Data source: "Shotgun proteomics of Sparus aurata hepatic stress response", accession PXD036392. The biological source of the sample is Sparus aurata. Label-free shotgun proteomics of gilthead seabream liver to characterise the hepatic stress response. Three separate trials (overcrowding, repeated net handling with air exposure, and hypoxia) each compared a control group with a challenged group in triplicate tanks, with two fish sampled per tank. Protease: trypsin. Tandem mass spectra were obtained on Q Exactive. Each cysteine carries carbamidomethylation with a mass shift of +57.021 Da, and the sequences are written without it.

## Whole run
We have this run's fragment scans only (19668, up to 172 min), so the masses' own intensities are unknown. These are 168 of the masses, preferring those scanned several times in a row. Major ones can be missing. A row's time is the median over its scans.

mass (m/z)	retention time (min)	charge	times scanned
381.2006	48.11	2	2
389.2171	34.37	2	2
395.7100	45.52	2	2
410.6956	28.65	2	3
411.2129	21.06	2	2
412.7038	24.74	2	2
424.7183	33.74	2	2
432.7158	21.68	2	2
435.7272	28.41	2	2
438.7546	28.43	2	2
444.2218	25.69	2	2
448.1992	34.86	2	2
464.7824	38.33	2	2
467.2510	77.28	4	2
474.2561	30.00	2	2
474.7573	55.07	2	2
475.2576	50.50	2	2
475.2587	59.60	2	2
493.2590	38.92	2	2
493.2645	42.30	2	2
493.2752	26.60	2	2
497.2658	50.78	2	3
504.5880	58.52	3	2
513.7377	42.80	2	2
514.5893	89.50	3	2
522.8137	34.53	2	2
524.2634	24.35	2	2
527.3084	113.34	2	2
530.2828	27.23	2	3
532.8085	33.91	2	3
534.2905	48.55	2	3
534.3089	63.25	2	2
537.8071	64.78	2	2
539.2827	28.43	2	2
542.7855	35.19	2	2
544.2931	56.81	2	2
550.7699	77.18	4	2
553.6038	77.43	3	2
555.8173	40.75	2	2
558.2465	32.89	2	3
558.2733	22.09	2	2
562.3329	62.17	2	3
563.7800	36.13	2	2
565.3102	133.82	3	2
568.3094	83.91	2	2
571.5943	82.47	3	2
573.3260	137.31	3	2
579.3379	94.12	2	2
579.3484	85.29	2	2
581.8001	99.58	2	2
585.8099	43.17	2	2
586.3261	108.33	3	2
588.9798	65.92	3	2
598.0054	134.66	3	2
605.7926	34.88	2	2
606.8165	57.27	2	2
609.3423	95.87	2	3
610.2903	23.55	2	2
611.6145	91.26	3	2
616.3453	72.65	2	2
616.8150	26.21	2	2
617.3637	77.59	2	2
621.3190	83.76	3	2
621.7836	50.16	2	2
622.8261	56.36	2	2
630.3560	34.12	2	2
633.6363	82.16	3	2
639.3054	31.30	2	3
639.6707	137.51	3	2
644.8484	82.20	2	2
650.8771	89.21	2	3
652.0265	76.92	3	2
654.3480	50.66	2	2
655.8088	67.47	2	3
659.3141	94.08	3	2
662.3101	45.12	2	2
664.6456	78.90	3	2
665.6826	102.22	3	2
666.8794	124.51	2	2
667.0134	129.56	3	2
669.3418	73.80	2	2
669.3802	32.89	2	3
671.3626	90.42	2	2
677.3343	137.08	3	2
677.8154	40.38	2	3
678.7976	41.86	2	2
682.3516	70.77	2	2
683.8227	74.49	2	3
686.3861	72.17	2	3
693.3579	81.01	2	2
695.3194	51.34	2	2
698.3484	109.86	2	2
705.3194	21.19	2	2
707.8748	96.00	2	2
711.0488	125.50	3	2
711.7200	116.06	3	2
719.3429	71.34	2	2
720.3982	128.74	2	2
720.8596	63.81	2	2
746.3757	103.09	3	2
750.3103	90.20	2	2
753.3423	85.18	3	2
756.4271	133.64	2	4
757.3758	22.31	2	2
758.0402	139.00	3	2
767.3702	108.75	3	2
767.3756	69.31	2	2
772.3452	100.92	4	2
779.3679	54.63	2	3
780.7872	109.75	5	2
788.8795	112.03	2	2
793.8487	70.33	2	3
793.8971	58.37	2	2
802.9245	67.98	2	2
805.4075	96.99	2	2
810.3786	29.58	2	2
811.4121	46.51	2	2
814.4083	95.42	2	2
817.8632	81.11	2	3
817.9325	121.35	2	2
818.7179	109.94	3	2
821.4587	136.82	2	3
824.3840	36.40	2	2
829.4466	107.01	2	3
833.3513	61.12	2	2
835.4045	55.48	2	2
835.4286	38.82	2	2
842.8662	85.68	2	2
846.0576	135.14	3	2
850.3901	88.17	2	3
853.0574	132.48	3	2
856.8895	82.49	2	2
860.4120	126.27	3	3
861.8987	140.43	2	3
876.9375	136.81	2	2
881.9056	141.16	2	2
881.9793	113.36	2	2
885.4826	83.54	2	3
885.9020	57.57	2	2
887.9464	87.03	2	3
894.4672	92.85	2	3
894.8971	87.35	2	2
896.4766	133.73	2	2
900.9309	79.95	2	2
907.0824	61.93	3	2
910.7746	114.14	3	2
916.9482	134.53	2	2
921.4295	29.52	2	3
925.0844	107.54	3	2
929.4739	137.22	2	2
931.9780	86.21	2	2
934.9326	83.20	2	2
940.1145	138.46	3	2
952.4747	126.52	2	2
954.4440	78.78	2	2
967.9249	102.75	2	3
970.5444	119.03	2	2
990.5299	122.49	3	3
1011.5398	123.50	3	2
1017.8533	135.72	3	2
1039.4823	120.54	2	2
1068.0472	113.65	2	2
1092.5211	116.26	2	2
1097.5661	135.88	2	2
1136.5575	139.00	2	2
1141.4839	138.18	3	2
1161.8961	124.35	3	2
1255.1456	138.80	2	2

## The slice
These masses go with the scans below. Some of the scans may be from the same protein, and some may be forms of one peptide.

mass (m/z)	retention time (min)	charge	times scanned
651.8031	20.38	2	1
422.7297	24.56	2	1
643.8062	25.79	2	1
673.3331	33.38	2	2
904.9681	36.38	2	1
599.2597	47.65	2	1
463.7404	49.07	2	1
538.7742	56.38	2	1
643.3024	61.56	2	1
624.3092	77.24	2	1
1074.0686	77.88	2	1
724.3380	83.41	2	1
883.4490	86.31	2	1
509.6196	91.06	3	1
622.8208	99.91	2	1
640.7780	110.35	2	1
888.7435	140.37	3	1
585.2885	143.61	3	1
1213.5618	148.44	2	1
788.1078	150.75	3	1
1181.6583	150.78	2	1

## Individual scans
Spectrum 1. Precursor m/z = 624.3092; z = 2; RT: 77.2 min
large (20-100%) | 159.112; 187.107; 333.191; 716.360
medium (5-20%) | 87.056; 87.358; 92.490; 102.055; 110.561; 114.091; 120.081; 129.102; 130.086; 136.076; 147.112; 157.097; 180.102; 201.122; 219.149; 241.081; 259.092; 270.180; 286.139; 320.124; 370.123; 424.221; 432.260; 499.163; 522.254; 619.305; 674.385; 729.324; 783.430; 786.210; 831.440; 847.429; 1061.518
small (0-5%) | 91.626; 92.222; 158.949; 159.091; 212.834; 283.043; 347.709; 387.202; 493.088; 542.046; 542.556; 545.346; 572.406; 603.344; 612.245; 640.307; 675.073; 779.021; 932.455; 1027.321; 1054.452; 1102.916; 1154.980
Top hit: SVEEEELVWK
Confidence in the match: 99%
Protein: Ribosome binding protein 1a (RRBP1, A0A671YV38)
Peaks accounted for: 147.112 (y(1)) | 333.191 (y(2)) | 432.260 (y(3)) | 545.346 (y(4)) | 674.385 (y(5)) | 1061.518 (y(8)) | 187.107 (b(2)) | 129.102 (y(1)-H2O) | 130.086 (y(1)-NH3) | 522.254 (y(8)-H2O^2+) | 159.112 (a(2)) | 102.055 (Imm-E) | 159.091 (Imm-W)

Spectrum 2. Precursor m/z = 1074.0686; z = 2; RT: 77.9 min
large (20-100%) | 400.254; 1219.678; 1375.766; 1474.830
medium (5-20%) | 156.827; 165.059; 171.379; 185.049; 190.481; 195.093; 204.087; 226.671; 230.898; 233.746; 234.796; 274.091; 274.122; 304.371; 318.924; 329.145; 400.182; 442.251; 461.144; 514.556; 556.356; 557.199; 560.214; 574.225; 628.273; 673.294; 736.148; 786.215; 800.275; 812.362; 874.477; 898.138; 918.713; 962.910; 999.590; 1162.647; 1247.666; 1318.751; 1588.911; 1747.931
Top hit: VDNACLVGVGYTQTLRPGVK
Confidence in the match: 99%
Protein: Non-selective voltage-gated ion channel VDAC3 (vdac3, A0A671YLW9)
Peaks accounted for: 400.254 (y(4)) | 556.356 (y(5)) | 999.590 (y(9)) | 1162.647 (y(10)) | 1219.678 (y(11)) | 1318.751 (y(12)) | 1375.766 (y(13)) | 1474.830 (y(14)) | 1747.931 (y(16)) | 874.477 (y(16)^2+) | 329.145 (b(3)) | 400.182 (b(4)) | 560.214 (b(5)) | 673.294 (b(6)) | 812.362 (b(8)-NH3) | 274.122 (int CL) | 461.144 (int DNAC)

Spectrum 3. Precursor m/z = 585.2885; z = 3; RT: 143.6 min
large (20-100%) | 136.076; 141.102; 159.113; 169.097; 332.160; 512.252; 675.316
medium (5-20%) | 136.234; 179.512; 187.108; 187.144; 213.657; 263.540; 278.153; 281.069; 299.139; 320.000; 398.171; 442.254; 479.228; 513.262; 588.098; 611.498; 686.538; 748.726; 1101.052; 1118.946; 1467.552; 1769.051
Top hit: SVPAYFAETLYYAMK
Confidence in the match: 90%
Protein: Annexin (ANXA5, A0A671YXJ0)
Peaks accounted for: 278.153 (y(2)) | 512.252 (y(4)) | 675.316 (y(5)) | 187.108 (b(2)) | 332.160 (y(3)-NH3) | 169.097 (b(2)-H2O) | 159.113 (a(2)) | 398.171 (int YYA) | 479.228 (int PAYF) | 136.076 (Imm-Y)

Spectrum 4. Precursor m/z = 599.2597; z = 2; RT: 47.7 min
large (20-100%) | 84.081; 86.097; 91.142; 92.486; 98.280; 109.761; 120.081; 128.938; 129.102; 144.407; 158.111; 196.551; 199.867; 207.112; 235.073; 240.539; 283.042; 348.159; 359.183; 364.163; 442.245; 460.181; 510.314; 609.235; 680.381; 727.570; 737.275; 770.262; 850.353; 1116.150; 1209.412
Top hit: M[+15.9949]SLIEEDGCK
Confidence in the match: 90%
Protein: Alpha-1,4 glucan phosphorylase (PYGL, A0A671WEA0)
Peaks accounted for: 364.163 (y(3)) | 737.275 (y(6)) | 850.353 (y(7)) | 235.073 (b(2)) | 348.159 (b(3)) | 129.102 (y(1)-H2O) | 84.081 (Imm-K-NH3) | 86.097 (Imm-L/I)

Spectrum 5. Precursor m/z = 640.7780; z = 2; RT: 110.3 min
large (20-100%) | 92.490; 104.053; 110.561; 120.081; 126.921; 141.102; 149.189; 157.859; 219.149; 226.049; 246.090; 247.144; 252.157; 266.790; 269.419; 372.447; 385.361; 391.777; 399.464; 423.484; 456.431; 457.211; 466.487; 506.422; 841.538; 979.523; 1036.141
Top hit: VFADFEDYM[+15.9949]K
Confidence in the match: 60%
Alternative assignments: another sequence or form, probability 40%
Protein: Alpha-1,4 glucan phosphorylase (PYGL, A0A671WEA0), if the peptide is right
Peaks accounted for: 457.211 (y(3)) | 247.144 (b(2)) | 219.149 (a(2)) | 104.053 (Imm-M) | 120.081 (Imm-F)

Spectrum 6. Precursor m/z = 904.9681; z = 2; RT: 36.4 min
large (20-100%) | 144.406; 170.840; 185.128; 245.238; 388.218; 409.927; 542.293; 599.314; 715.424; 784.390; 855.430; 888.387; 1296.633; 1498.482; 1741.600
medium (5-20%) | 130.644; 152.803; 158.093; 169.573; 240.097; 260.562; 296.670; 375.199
Top hit: LALSQAQQNAGQGPGPSGK
Confidence in the match: 90%
Protein: LUC7-like 3 pre-mRNA splicing factor (luc7l3, A0A671UZ46)
Peaks accounted for: 388.218 (y(4)) | 542.293 (y(6)) | 599.314 (y(7)) | 784.390 (y(9)) | 855.430 (y(10)) | 1296.633 (y(14)) | 185.128 (b(2))

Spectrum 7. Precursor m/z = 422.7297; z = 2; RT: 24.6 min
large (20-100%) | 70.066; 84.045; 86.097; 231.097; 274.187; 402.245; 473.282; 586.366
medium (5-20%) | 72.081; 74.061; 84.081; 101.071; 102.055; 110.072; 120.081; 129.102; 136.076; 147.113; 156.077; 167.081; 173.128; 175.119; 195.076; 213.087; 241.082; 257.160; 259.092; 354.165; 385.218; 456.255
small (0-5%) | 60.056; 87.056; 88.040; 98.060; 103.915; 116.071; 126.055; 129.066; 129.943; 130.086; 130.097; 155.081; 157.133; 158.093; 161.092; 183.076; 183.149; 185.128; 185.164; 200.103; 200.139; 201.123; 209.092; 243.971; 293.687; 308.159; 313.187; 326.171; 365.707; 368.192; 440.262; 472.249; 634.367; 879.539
Top hit: EELAQVR
Confidence in the match: 98%
Protein: Ribosome binding protein 1a (RRBP1, A0A671YV38)
Peaks accounted for: 175.119 (y(1)) | 274.187 (y(2)) | 402.245 (y(3)) | 473.282 (y(4)) | 586.366 (y(5)) | 293.687 (y(5)^2+) | 259.092 (b(2)) | 158.093 (y(1)-NH3) | 257.160 (y(2)-NH3) | 385.218 (y(3)-NH3) | 456.255 (y(4)-NH3) | 241.082 (b(2)-H2O) | 354.165 (b(3)-H2O) | 102.055 (a(1)) | 231.097 (a(2)) | 157.133 (int LA-CO) | 185.128 (int LA) | 200.103 (int AQ) | 313.187 (int LAQ) | 72.081 (Imm-V) | 84.045 (Imm-E-H2O) | 86.097 (Imm-L/I) | 101.071 (Imm-Q)

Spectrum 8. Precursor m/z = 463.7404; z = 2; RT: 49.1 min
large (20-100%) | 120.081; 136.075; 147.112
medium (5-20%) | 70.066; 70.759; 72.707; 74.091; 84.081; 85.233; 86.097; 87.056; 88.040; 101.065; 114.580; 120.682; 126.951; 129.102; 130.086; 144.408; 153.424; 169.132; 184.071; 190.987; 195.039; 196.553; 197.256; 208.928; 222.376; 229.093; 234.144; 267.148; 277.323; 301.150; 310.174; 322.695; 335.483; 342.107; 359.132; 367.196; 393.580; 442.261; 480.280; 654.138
Top hit: NNFALGYK
Confidence in the match: 40%
Alternative assignments: NNFAIGYK, probability 40%; another sequence or form, probability 20%
Protein: Non-selective voltage-gated ion channel VDAC3 (vdac3, A0A671YLW9)
Peaks accounted for under the best match: 147.112 (y(1)) | 310.174 (y(2)) | 367.196 (y(3)) | 480.280 (y(4)) | 229.093 (b(2)) | 129.102 (y(1)-H2O) | 130.086 (y(1)-NH3) | 359.132 (b(3)-NH3) | 87.056 (a(1)) | 84.081 (Imm-K-NH3) | 86.097 (Imm-L/I) | 120.081 (Imm-F) | 136.075 (Imm-Y)

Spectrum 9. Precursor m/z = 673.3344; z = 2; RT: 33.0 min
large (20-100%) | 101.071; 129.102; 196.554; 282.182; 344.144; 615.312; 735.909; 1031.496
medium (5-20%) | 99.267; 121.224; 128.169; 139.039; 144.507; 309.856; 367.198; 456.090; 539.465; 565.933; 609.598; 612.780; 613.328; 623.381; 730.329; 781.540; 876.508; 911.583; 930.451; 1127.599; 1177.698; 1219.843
Top hit: VSQTTVDPDEVR
Confidence in the match: 90%
Protein: Ubiquinone biosynthesis O-methyltransferase, mitochondrial (COQ3, A0A671VZA6)
Peaks accounted for: 615.312 (y(5)) | 730.329 (y(6)) | 930.451 (y(8)) | 1031.496 (y(9)) | 344.144 (int DEV) | 101.071 (Imm-Q)

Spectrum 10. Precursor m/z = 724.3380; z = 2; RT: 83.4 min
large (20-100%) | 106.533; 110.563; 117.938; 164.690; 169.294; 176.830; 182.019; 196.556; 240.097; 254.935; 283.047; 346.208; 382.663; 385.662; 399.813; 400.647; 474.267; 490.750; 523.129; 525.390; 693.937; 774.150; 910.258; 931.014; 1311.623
Top hit: [-17.0265]-QQLSEEFEQAQK
Confidence in the match: 90%
Protein: Ribosome binding protein 1a (RRBP1, A0A671YV38)
Peaks accounted for: 346.208 (y(3)) | 474.267 (y(4)) | 240.097 (b(2))

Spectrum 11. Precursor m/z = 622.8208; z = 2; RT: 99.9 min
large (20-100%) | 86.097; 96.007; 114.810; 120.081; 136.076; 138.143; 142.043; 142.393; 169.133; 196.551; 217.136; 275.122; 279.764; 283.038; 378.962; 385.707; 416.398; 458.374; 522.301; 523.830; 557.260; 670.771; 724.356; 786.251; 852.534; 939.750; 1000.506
Top hit: IMYLSDAYLR
Confidence in the match: 90%
Protein: Sulfide:quinone oxidoreductase, mitochondrial (SQOR, A0A671WFM8)
Peaks accounted for: 522.301 (y(4)) | 724.356 (y(6)) | 1000.506 (y(8)) | 217.136 (a(2)) | 86.097 (Imm-L/I) | 136.076 (Imm-Y)

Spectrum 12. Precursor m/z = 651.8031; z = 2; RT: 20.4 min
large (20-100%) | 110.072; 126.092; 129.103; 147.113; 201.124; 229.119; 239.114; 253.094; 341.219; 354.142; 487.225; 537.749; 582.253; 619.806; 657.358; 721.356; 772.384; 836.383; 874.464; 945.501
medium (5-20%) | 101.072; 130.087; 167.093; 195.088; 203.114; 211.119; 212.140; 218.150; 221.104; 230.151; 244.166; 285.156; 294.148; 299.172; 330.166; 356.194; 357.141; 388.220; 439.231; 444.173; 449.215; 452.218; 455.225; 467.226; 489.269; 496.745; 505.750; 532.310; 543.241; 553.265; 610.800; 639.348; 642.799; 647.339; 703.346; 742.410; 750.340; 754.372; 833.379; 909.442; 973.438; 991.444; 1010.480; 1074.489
Top hit: DITHDPATGTM[+15.9949]K
Confidence in the match: 99%
Protein: Cellular retinoic acid-binding protein 1 (rbp5, A0A671WK85)
Peaks accounted for: 147.113 (y(1)) | 294.148 (y(2)) | 452.218 (y(4)) | 553.265 (y(5)) | 721.356 (y(7)) | 836.383 (y(8)) | 973.438 (y(9)) | 487.225 (y(9)^2+) | 1074.489 (y(10)) | 537.749 (y(10)^2+) | 229.119 (b(2)) | 330.166 (b(3)) | 467.226 (b(4)) | 582.253 (b(5)) | 750.340 (b(7)) | 129.103 (y(1)-H2O) | 130.087 (y(1)-NH3) | 230.151 (y(2)-CH4SO) | 388.220 (y(4)-CH4SO) | 489.269 (y(5)-CH4SO) | 657.358 (y(7)-CH4SO) | 703.346 (y(7)-H2O) | 772.384 (y(8)-CH4SO) | 909.442 (y(9)-CH4SO) | 455.225 (y(9)-CH4SO^2+) | 505.750 (y(10)-CH4SO^2+) | 449.215 (b(4)-H2O) | 833.379 (b(8)-H2O) | 991.444 (b(10)-H2O) | 201.124 (a(2)) | 439.231 (a(4)) | 619.806 (precursor-CH4SO^2+) | 642.799 (precursor-H2O^2+) | 211.119 (int TH-CO) | 221.104 (int TH-H2O) | 239.114 (int TH) | 253.094 (int HD) | 354.142 (int THD) | 110.072 (Imm-H)

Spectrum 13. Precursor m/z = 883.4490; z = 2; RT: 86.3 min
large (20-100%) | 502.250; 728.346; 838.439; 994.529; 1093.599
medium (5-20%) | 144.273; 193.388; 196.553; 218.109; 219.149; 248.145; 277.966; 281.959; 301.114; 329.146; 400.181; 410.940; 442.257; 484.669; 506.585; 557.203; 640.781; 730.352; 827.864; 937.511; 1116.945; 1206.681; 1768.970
Against scan 2, the neutral mass is about 381.24 Da lighter. Shared peaks include scan 2's b(3) and b(4). Shifted by that mass: scan 2's y(11) to 838.439 (y(7) here), y(12) to 937.511 (y(8) here), y(13) to 994.529 (y(9) here), y(14) to 1093.599 (y(10) here).
Top hit: VDNACLVGVGYTQTLR
Confidence in the match: 90%
Protein: Non-selective voltage-gated ion channel VDAC3 (vdac3, A0A671YLW9)
Peaks accounted for: 838.439 (y(7)) | 937.511 (y(8)) | 994.529 (y(9)) | 1093.599 (y(10)) | 1206.681 (y(11)) | 329.146 (b(3)) | 400.181 (b(4)) | 301.114 (int DNA)

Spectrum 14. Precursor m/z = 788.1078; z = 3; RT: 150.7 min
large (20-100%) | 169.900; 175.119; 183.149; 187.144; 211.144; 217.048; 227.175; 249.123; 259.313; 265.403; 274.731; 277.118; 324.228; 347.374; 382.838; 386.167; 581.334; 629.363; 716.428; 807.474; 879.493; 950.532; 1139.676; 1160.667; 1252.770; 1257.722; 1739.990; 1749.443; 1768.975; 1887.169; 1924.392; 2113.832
Top hit: FETLIVGLMTPPLAYDVTLLR
Confidence in the match: 90%
Protein: Annexin (ANXA5, A0A671YXJ0)
Peaks accounted for: 175.119 (y(1)) | 716.428 (y(6)) | 879.493 (y(7)) | 950.532 (y(8)) | 1160.667 (y(10)) | 1257.722 (y(11)) | 629.363 (y(11)^2+) | 277.118 (b(2)) | 249.123 (a(2)) | 183.149 (int PL-CO) | 211.144 (int PL) | 227.175 (int LI)

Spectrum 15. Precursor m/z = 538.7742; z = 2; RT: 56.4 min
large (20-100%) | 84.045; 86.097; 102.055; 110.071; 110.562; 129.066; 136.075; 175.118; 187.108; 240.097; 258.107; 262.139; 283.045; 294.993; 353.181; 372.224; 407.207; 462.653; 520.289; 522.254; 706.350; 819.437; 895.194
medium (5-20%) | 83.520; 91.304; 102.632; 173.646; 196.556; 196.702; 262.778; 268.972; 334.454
Top hit: EQLGEITMR
Confidence in the match: 99%
Protein: Ribosome binding protein 1a (RRBP1, A0A671YV38)
Peaks accounted for: 175.118 (y(1)) | 407.207 (y(3)) | 520.289 (y(4)) | 706.350 (y(6)) | 819.437 (y(7)) | 258.107 (b(2)) | 240.097 (b(2)-H2O) | 353.181 (b(3)-H2O) | 102.055 (a(1)) | 84.045 (Imm-E-H2O) | 86.097 (Imm-L/I)

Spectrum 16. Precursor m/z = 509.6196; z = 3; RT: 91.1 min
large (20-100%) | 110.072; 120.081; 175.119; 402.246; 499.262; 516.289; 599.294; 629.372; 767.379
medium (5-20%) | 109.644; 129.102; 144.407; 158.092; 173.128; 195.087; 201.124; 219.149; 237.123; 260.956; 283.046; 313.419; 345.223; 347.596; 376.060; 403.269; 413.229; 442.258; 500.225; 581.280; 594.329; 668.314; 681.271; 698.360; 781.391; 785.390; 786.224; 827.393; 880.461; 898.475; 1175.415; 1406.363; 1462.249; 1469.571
Top hit: VFGHSAVSLLNGGLR
Confidence in the match: 99%
Protein: Sulfurtransferase (LOC115586021, A0A671WCE7)
Peaks accounted for: 175.119 (y(1)) | 345.223 (y(3)) | 402.246 (y(4)) | 516.289 (y(5)) | 629.372 (y(6)) | 599.294 (b(6)) | 698.360 (b(7)) | 785.390 (b(8)) | 898.475 (b(9)) | 158.092 (y(1)-NH3) | 499.262 (y(5)-NH3) | 581.280 (b(6)-H2O) | 767.379 (b(8)-H2O) | 880.461 (b(9)-H2O) | 219.149 (a(2)) | 173.128 (int SL-CO) | 195.087 (int GH) | 201.124 (int SL) | 110.072 (Imm-H) | 120.081 (Imm-F)

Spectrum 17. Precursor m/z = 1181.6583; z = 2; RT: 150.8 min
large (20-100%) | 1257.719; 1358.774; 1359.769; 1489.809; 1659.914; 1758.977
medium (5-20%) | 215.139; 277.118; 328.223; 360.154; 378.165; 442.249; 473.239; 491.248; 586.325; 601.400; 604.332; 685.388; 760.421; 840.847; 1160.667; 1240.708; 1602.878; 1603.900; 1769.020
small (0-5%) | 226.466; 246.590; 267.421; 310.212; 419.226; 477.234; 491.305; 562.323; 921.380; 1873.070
Same neutral mass as scan 14, in a different charge state and at about the same time. The peaks in common include that scan's b(2), y(10) and y(11).
Top hit: FETLIVGLMTPPLAYDVTLLR
Confidence in the match: 99%
Protein: Annexin (ANXA5, A0A671YXJ0)
Peaks accounted for: 601.400 (y(5)) | 1160.667 (y(10)) | 1257.719 (y(11)) | 1358.774 (y(12)) | 1489.809 (y(13)) | 1602.878 (y(14)) | 1659.914 (y(15)) | 1758.977 (y(16)) | 277.118 (b(2)) | 378.165 (b(3)) | 491.248 (b(4)) | 604.332 (b(5)) | 760.421 (b(7)) | 360.154 (b(3)-H2O) | 473.239 (b(4)-H2O) | 586.325 (b(5)-H2O) | 685.388 (b(6)-H2O) | 215.139 (int TL) | 310.212 (int TLI-H2O) | 328.223 (int TLI) | 1359.769 (y(12) isotope)

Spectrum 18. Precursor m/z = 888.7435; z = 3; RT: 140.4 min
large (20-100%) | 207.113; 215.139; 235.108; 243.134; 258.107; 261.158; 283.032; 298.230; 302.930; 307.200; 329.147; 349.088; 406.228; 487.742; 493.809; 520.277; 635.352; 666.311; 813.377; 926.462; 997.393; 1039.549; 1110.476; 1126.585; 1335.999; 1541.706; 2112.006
Top hit: AVDFQEAQAYADDNSLLFMETSAK
Confidence in the match: 90%
Protein: a variant or close relative of small monomeric GTPase (RAB5C, A0A671Y7S6)
Peaks accounted for: 406.228 (y(4)) | 666.311 (y(6)) | 813.377 (y(7)) | 926.462 (y(8)) | 1039.549 (y(9)) | 520.277 (y(9)^2+) | 1126.585 (y(10)) | 1541.706 (y(14)) | 207.113 (int AY-CO) | 235.108 (int AY) | 258.107 (int QE) | 261.158 (int LF) | 329.147 (int QEA)

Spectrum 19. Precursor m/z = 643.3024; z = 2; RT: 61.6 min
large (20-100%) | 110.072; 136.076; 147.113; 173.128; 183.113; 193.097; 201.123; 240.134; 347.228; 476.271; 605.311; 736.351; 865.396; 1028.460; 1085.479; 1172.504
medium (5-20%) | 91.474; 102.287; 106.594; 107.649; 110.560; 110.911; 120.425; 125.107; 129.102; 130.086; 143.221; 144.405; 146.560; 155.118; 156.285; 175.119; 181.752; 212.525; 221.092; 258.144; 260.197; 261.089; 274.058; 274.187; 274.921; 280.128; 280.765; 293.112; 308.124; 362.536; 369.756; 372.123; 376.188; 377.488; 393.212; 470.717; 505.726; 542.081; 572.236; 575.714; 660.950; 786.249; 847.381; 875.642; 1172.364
Top hit: LSGYEMEESIK
Confidence in the match: 99%
Protein: Annexin (ANXA5, A0A671YXJ0)
Peaks accounted for: 147.113 (y(1)) | 260.197 (y(2)) | 347.228 (y(3)) | 476.271 (y(4)) | 605.311 (y(5)) | 736.351 (y(6)) | 865.396 (y(7)) | 1028.460 (y(8)) | 1085.479 (y(9)) | 1172.504 (y(10)) | 201.123 (b(2)) | 258.144 (b(3)) | 129.102 (y(1)-H2O) | 130.086 (y(1)-NH3) | 847.381 (y(7)-H2O) | 505.726 (y(8)-H2O^2+) | 183.113 (b(2)-H2O) | 240.134 (b(3)-H2O) | 173.128 (a(2)) | 193.097 (int GY-CO) | 221.092 (int GY) | 261.089 (int EM) | 293.112 (int YE) | 308.124 (int SGY) | 136.076 (Imm-Y)

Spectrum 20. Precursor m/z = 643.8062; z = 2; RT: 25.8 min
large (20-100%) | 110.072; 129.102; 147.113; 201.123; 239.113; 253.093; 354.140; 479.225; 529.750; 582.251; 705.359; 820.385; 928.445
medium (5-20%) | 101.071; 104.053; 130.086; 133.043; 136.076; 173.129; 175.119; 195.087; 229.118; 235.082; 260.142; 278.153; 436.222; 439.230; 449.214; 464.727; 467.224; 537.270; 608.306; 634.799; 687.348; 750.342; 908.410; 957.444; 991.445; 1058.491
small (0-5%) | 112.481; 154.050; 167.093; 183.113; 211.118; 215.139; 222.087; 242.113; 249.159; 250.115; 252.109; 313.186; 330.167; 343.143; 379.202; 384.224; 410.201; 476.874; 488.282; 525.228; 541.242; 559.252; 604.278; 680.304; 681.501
Against scan 12, the neutral mass is about 15.99 Da lighter. Recurring here: scan 12's b(2), b(3), b(4), b(5), b(7) and y(1). Moved by the same mass: that scan's y(2) to 278.153, y(4) to 436.222, y(5) to 537.270, y(7) to 705.359, y(8) to 820.385.
Top hit: DITHDPATGTMK
Confidence in the match: 99%
Protein: Cellular retinoic acid-binding protein 1 (rbp5, A0A671WK85)
Peaks accounted for: 147.113 (y(1)) | 278.153 (y(2)) | 379.202 (y(3)) | 436.222 (y(4)) | 537.270 (y(5)) | 608.306 (y(6)) | 705.359 (y(7)) | 820.385 (y(8)) | 957.444 (y(9)) | 479.225 (y(9)^2+) | 1058.491 (y(10)) | 529.750 (y(10)^2+) | 229.118 (b(2)) | 330.167 (b(3)) | 467.224 (b(4)) | 582.251 (b(5)) | 750.342 (b(7)) | 908.410 (b(9)) | 129.102 (y(1)-H2O) | 130.086 (y(1)-NH3) | 260.142 (y(2)-H2O) | 687.348 (y(7)-H2O) | 449.214 (b(4)-H2O) | 991.445 (b(10)-H2O) | 201.123 (a(2)) | 439.230 (a(4)) | 634.799 (precursor-H2O^2+) | 211.118 (int TH-CO) | 215.139 (int IT) | 239.113 (int TH) | 253.093 (int HD) | 354.140 (int THD) | 559.252 (int PATGTM) | 104.053 (Imm-M) | 110.072 (Imm-H)

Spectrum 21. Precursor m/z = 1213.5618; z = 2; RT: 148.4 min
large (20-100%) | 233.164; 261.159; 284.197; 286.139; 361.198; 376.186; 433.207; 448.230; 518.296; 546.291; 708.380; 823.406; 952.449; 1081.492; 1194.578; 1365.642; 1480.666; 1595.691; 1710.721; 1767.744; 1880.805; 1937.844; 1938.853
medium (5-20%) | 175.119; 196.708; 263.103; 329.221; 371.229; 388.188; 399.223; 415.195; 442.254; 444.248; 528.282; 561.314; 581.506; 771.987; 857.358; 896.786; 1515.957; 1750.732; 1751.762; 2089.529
Top hit: IFDLGLGDDDGNLEEDFISWR
Confidence in the match: 99%
Protein: NADPH--cytochrome P450 reductase (POR, A0A671WZZ0)
Peaks accounted for: 175.119 (y(1)) | 361.198 (y(2)) | 448.230 (y(3)) | 561.314 (y(4)) | 708.380 (y(5)) | 823.406 (y(6)) | 952.449 (y(7)) | 1081.492 (y(8)) | 1194.578 (y(9)) | 1365.642 (y(11)) | 1480.666 (y(12)) | 1595.691 (y(13)) | 1710.721 (y(14)) | 1767.744 (y(15)) | 1937.844 (y(17)) | 261.159 (b(2)) | 376.186 (b(3)) | 546.291 (b(5)) | 528.282 (b(5)-H2O) | 233.164 (a(2)) | 518.296 (a(5)) | 263.103 (int FD) | 284.197 (int LGL) | 286.139 (int DLG) | 399.223 (int DLGL) | 433.207 (int FDLG) | 1938.853 (y(17) isotope)

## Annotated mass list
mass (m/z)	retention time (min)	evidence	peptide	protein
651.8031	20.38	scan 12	DITHDPATGTM[+15.9949]K	rbp5
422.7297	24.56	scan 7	EELAQVR	RRBP1
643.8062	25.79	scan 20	DITHDPATGTMK	rbp5
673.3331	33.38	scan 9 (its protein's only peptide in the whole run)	VSQTTVDPDEVR	COQ3 (rests on one peptide)
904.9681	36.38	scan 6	LALSQAQQNAGQGPGPSGK	luc7l3
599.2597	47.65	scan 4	M[+15.9949]SLIEEDGCK	PYGL
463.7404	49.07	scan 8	NNFALGYK (I or L uncertain)	vdac3
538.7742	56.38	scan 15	EQLGEITMR	RRBP1
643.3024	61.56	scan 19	LSGYEMEESIK	ANXA5
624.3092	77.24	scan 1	SVEEEELVWK	RRBP1
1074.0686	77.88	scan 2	VDNACLVGVGYTQTLRPGVK	vdac3
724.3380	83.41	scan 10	[-17.0265]-QQLSEEFEQAQK	RRBP1
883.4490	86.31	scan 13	VDNACLVGVGYTQTLR	vdac3
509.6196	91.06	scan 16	VFGHSAVSLLNGGLR	Sulfurtransferase (A0A671WCE7)
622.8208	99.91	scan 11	IMYLSDAYLR	SQOR
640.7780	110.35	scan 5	VFADFEDYM[+15.9949]K (uncertain)	PYGL, if the peptide is right
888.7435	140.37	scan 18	AVDFQEAQAYADDNSLLFMETSAK	a variant or close relative of RAB5C
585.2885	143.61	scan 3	SVPAYFAETLYYAMK	ANXA5
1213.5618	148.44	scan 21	IFDLGLGDDDGNLEEDFISWR	POR
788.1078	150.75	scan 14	FETLIVGLMTPPLAYDVTLLR	ANXA5
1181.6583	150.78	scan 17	FETLIVGLMTPPLAYDVTLLR	ANXA5

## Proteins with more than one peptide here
- Scans 1, 7, 10 and 15: 4 peptides of Ribosome binding protein 1a (RRBP1, A0A671YV38). These scans cover residues 852-861, 941-956 and 991-1002 of its 1092 residues.
- Scans 2, 8 and 13: 3 peptides of Non-selective voltage-gated ion channel VDAC3 (vdac3, A0A671YLW9). These scans cover residues 197-204 and 267-286 of its 313 residues.
- Scans 3, 14, 17 and 19: 3 peptides of Annexin (ANXA5, A0A671YXJ0). These scans cover residues 75-95, 212-222 and 242-256 of its 317 residues.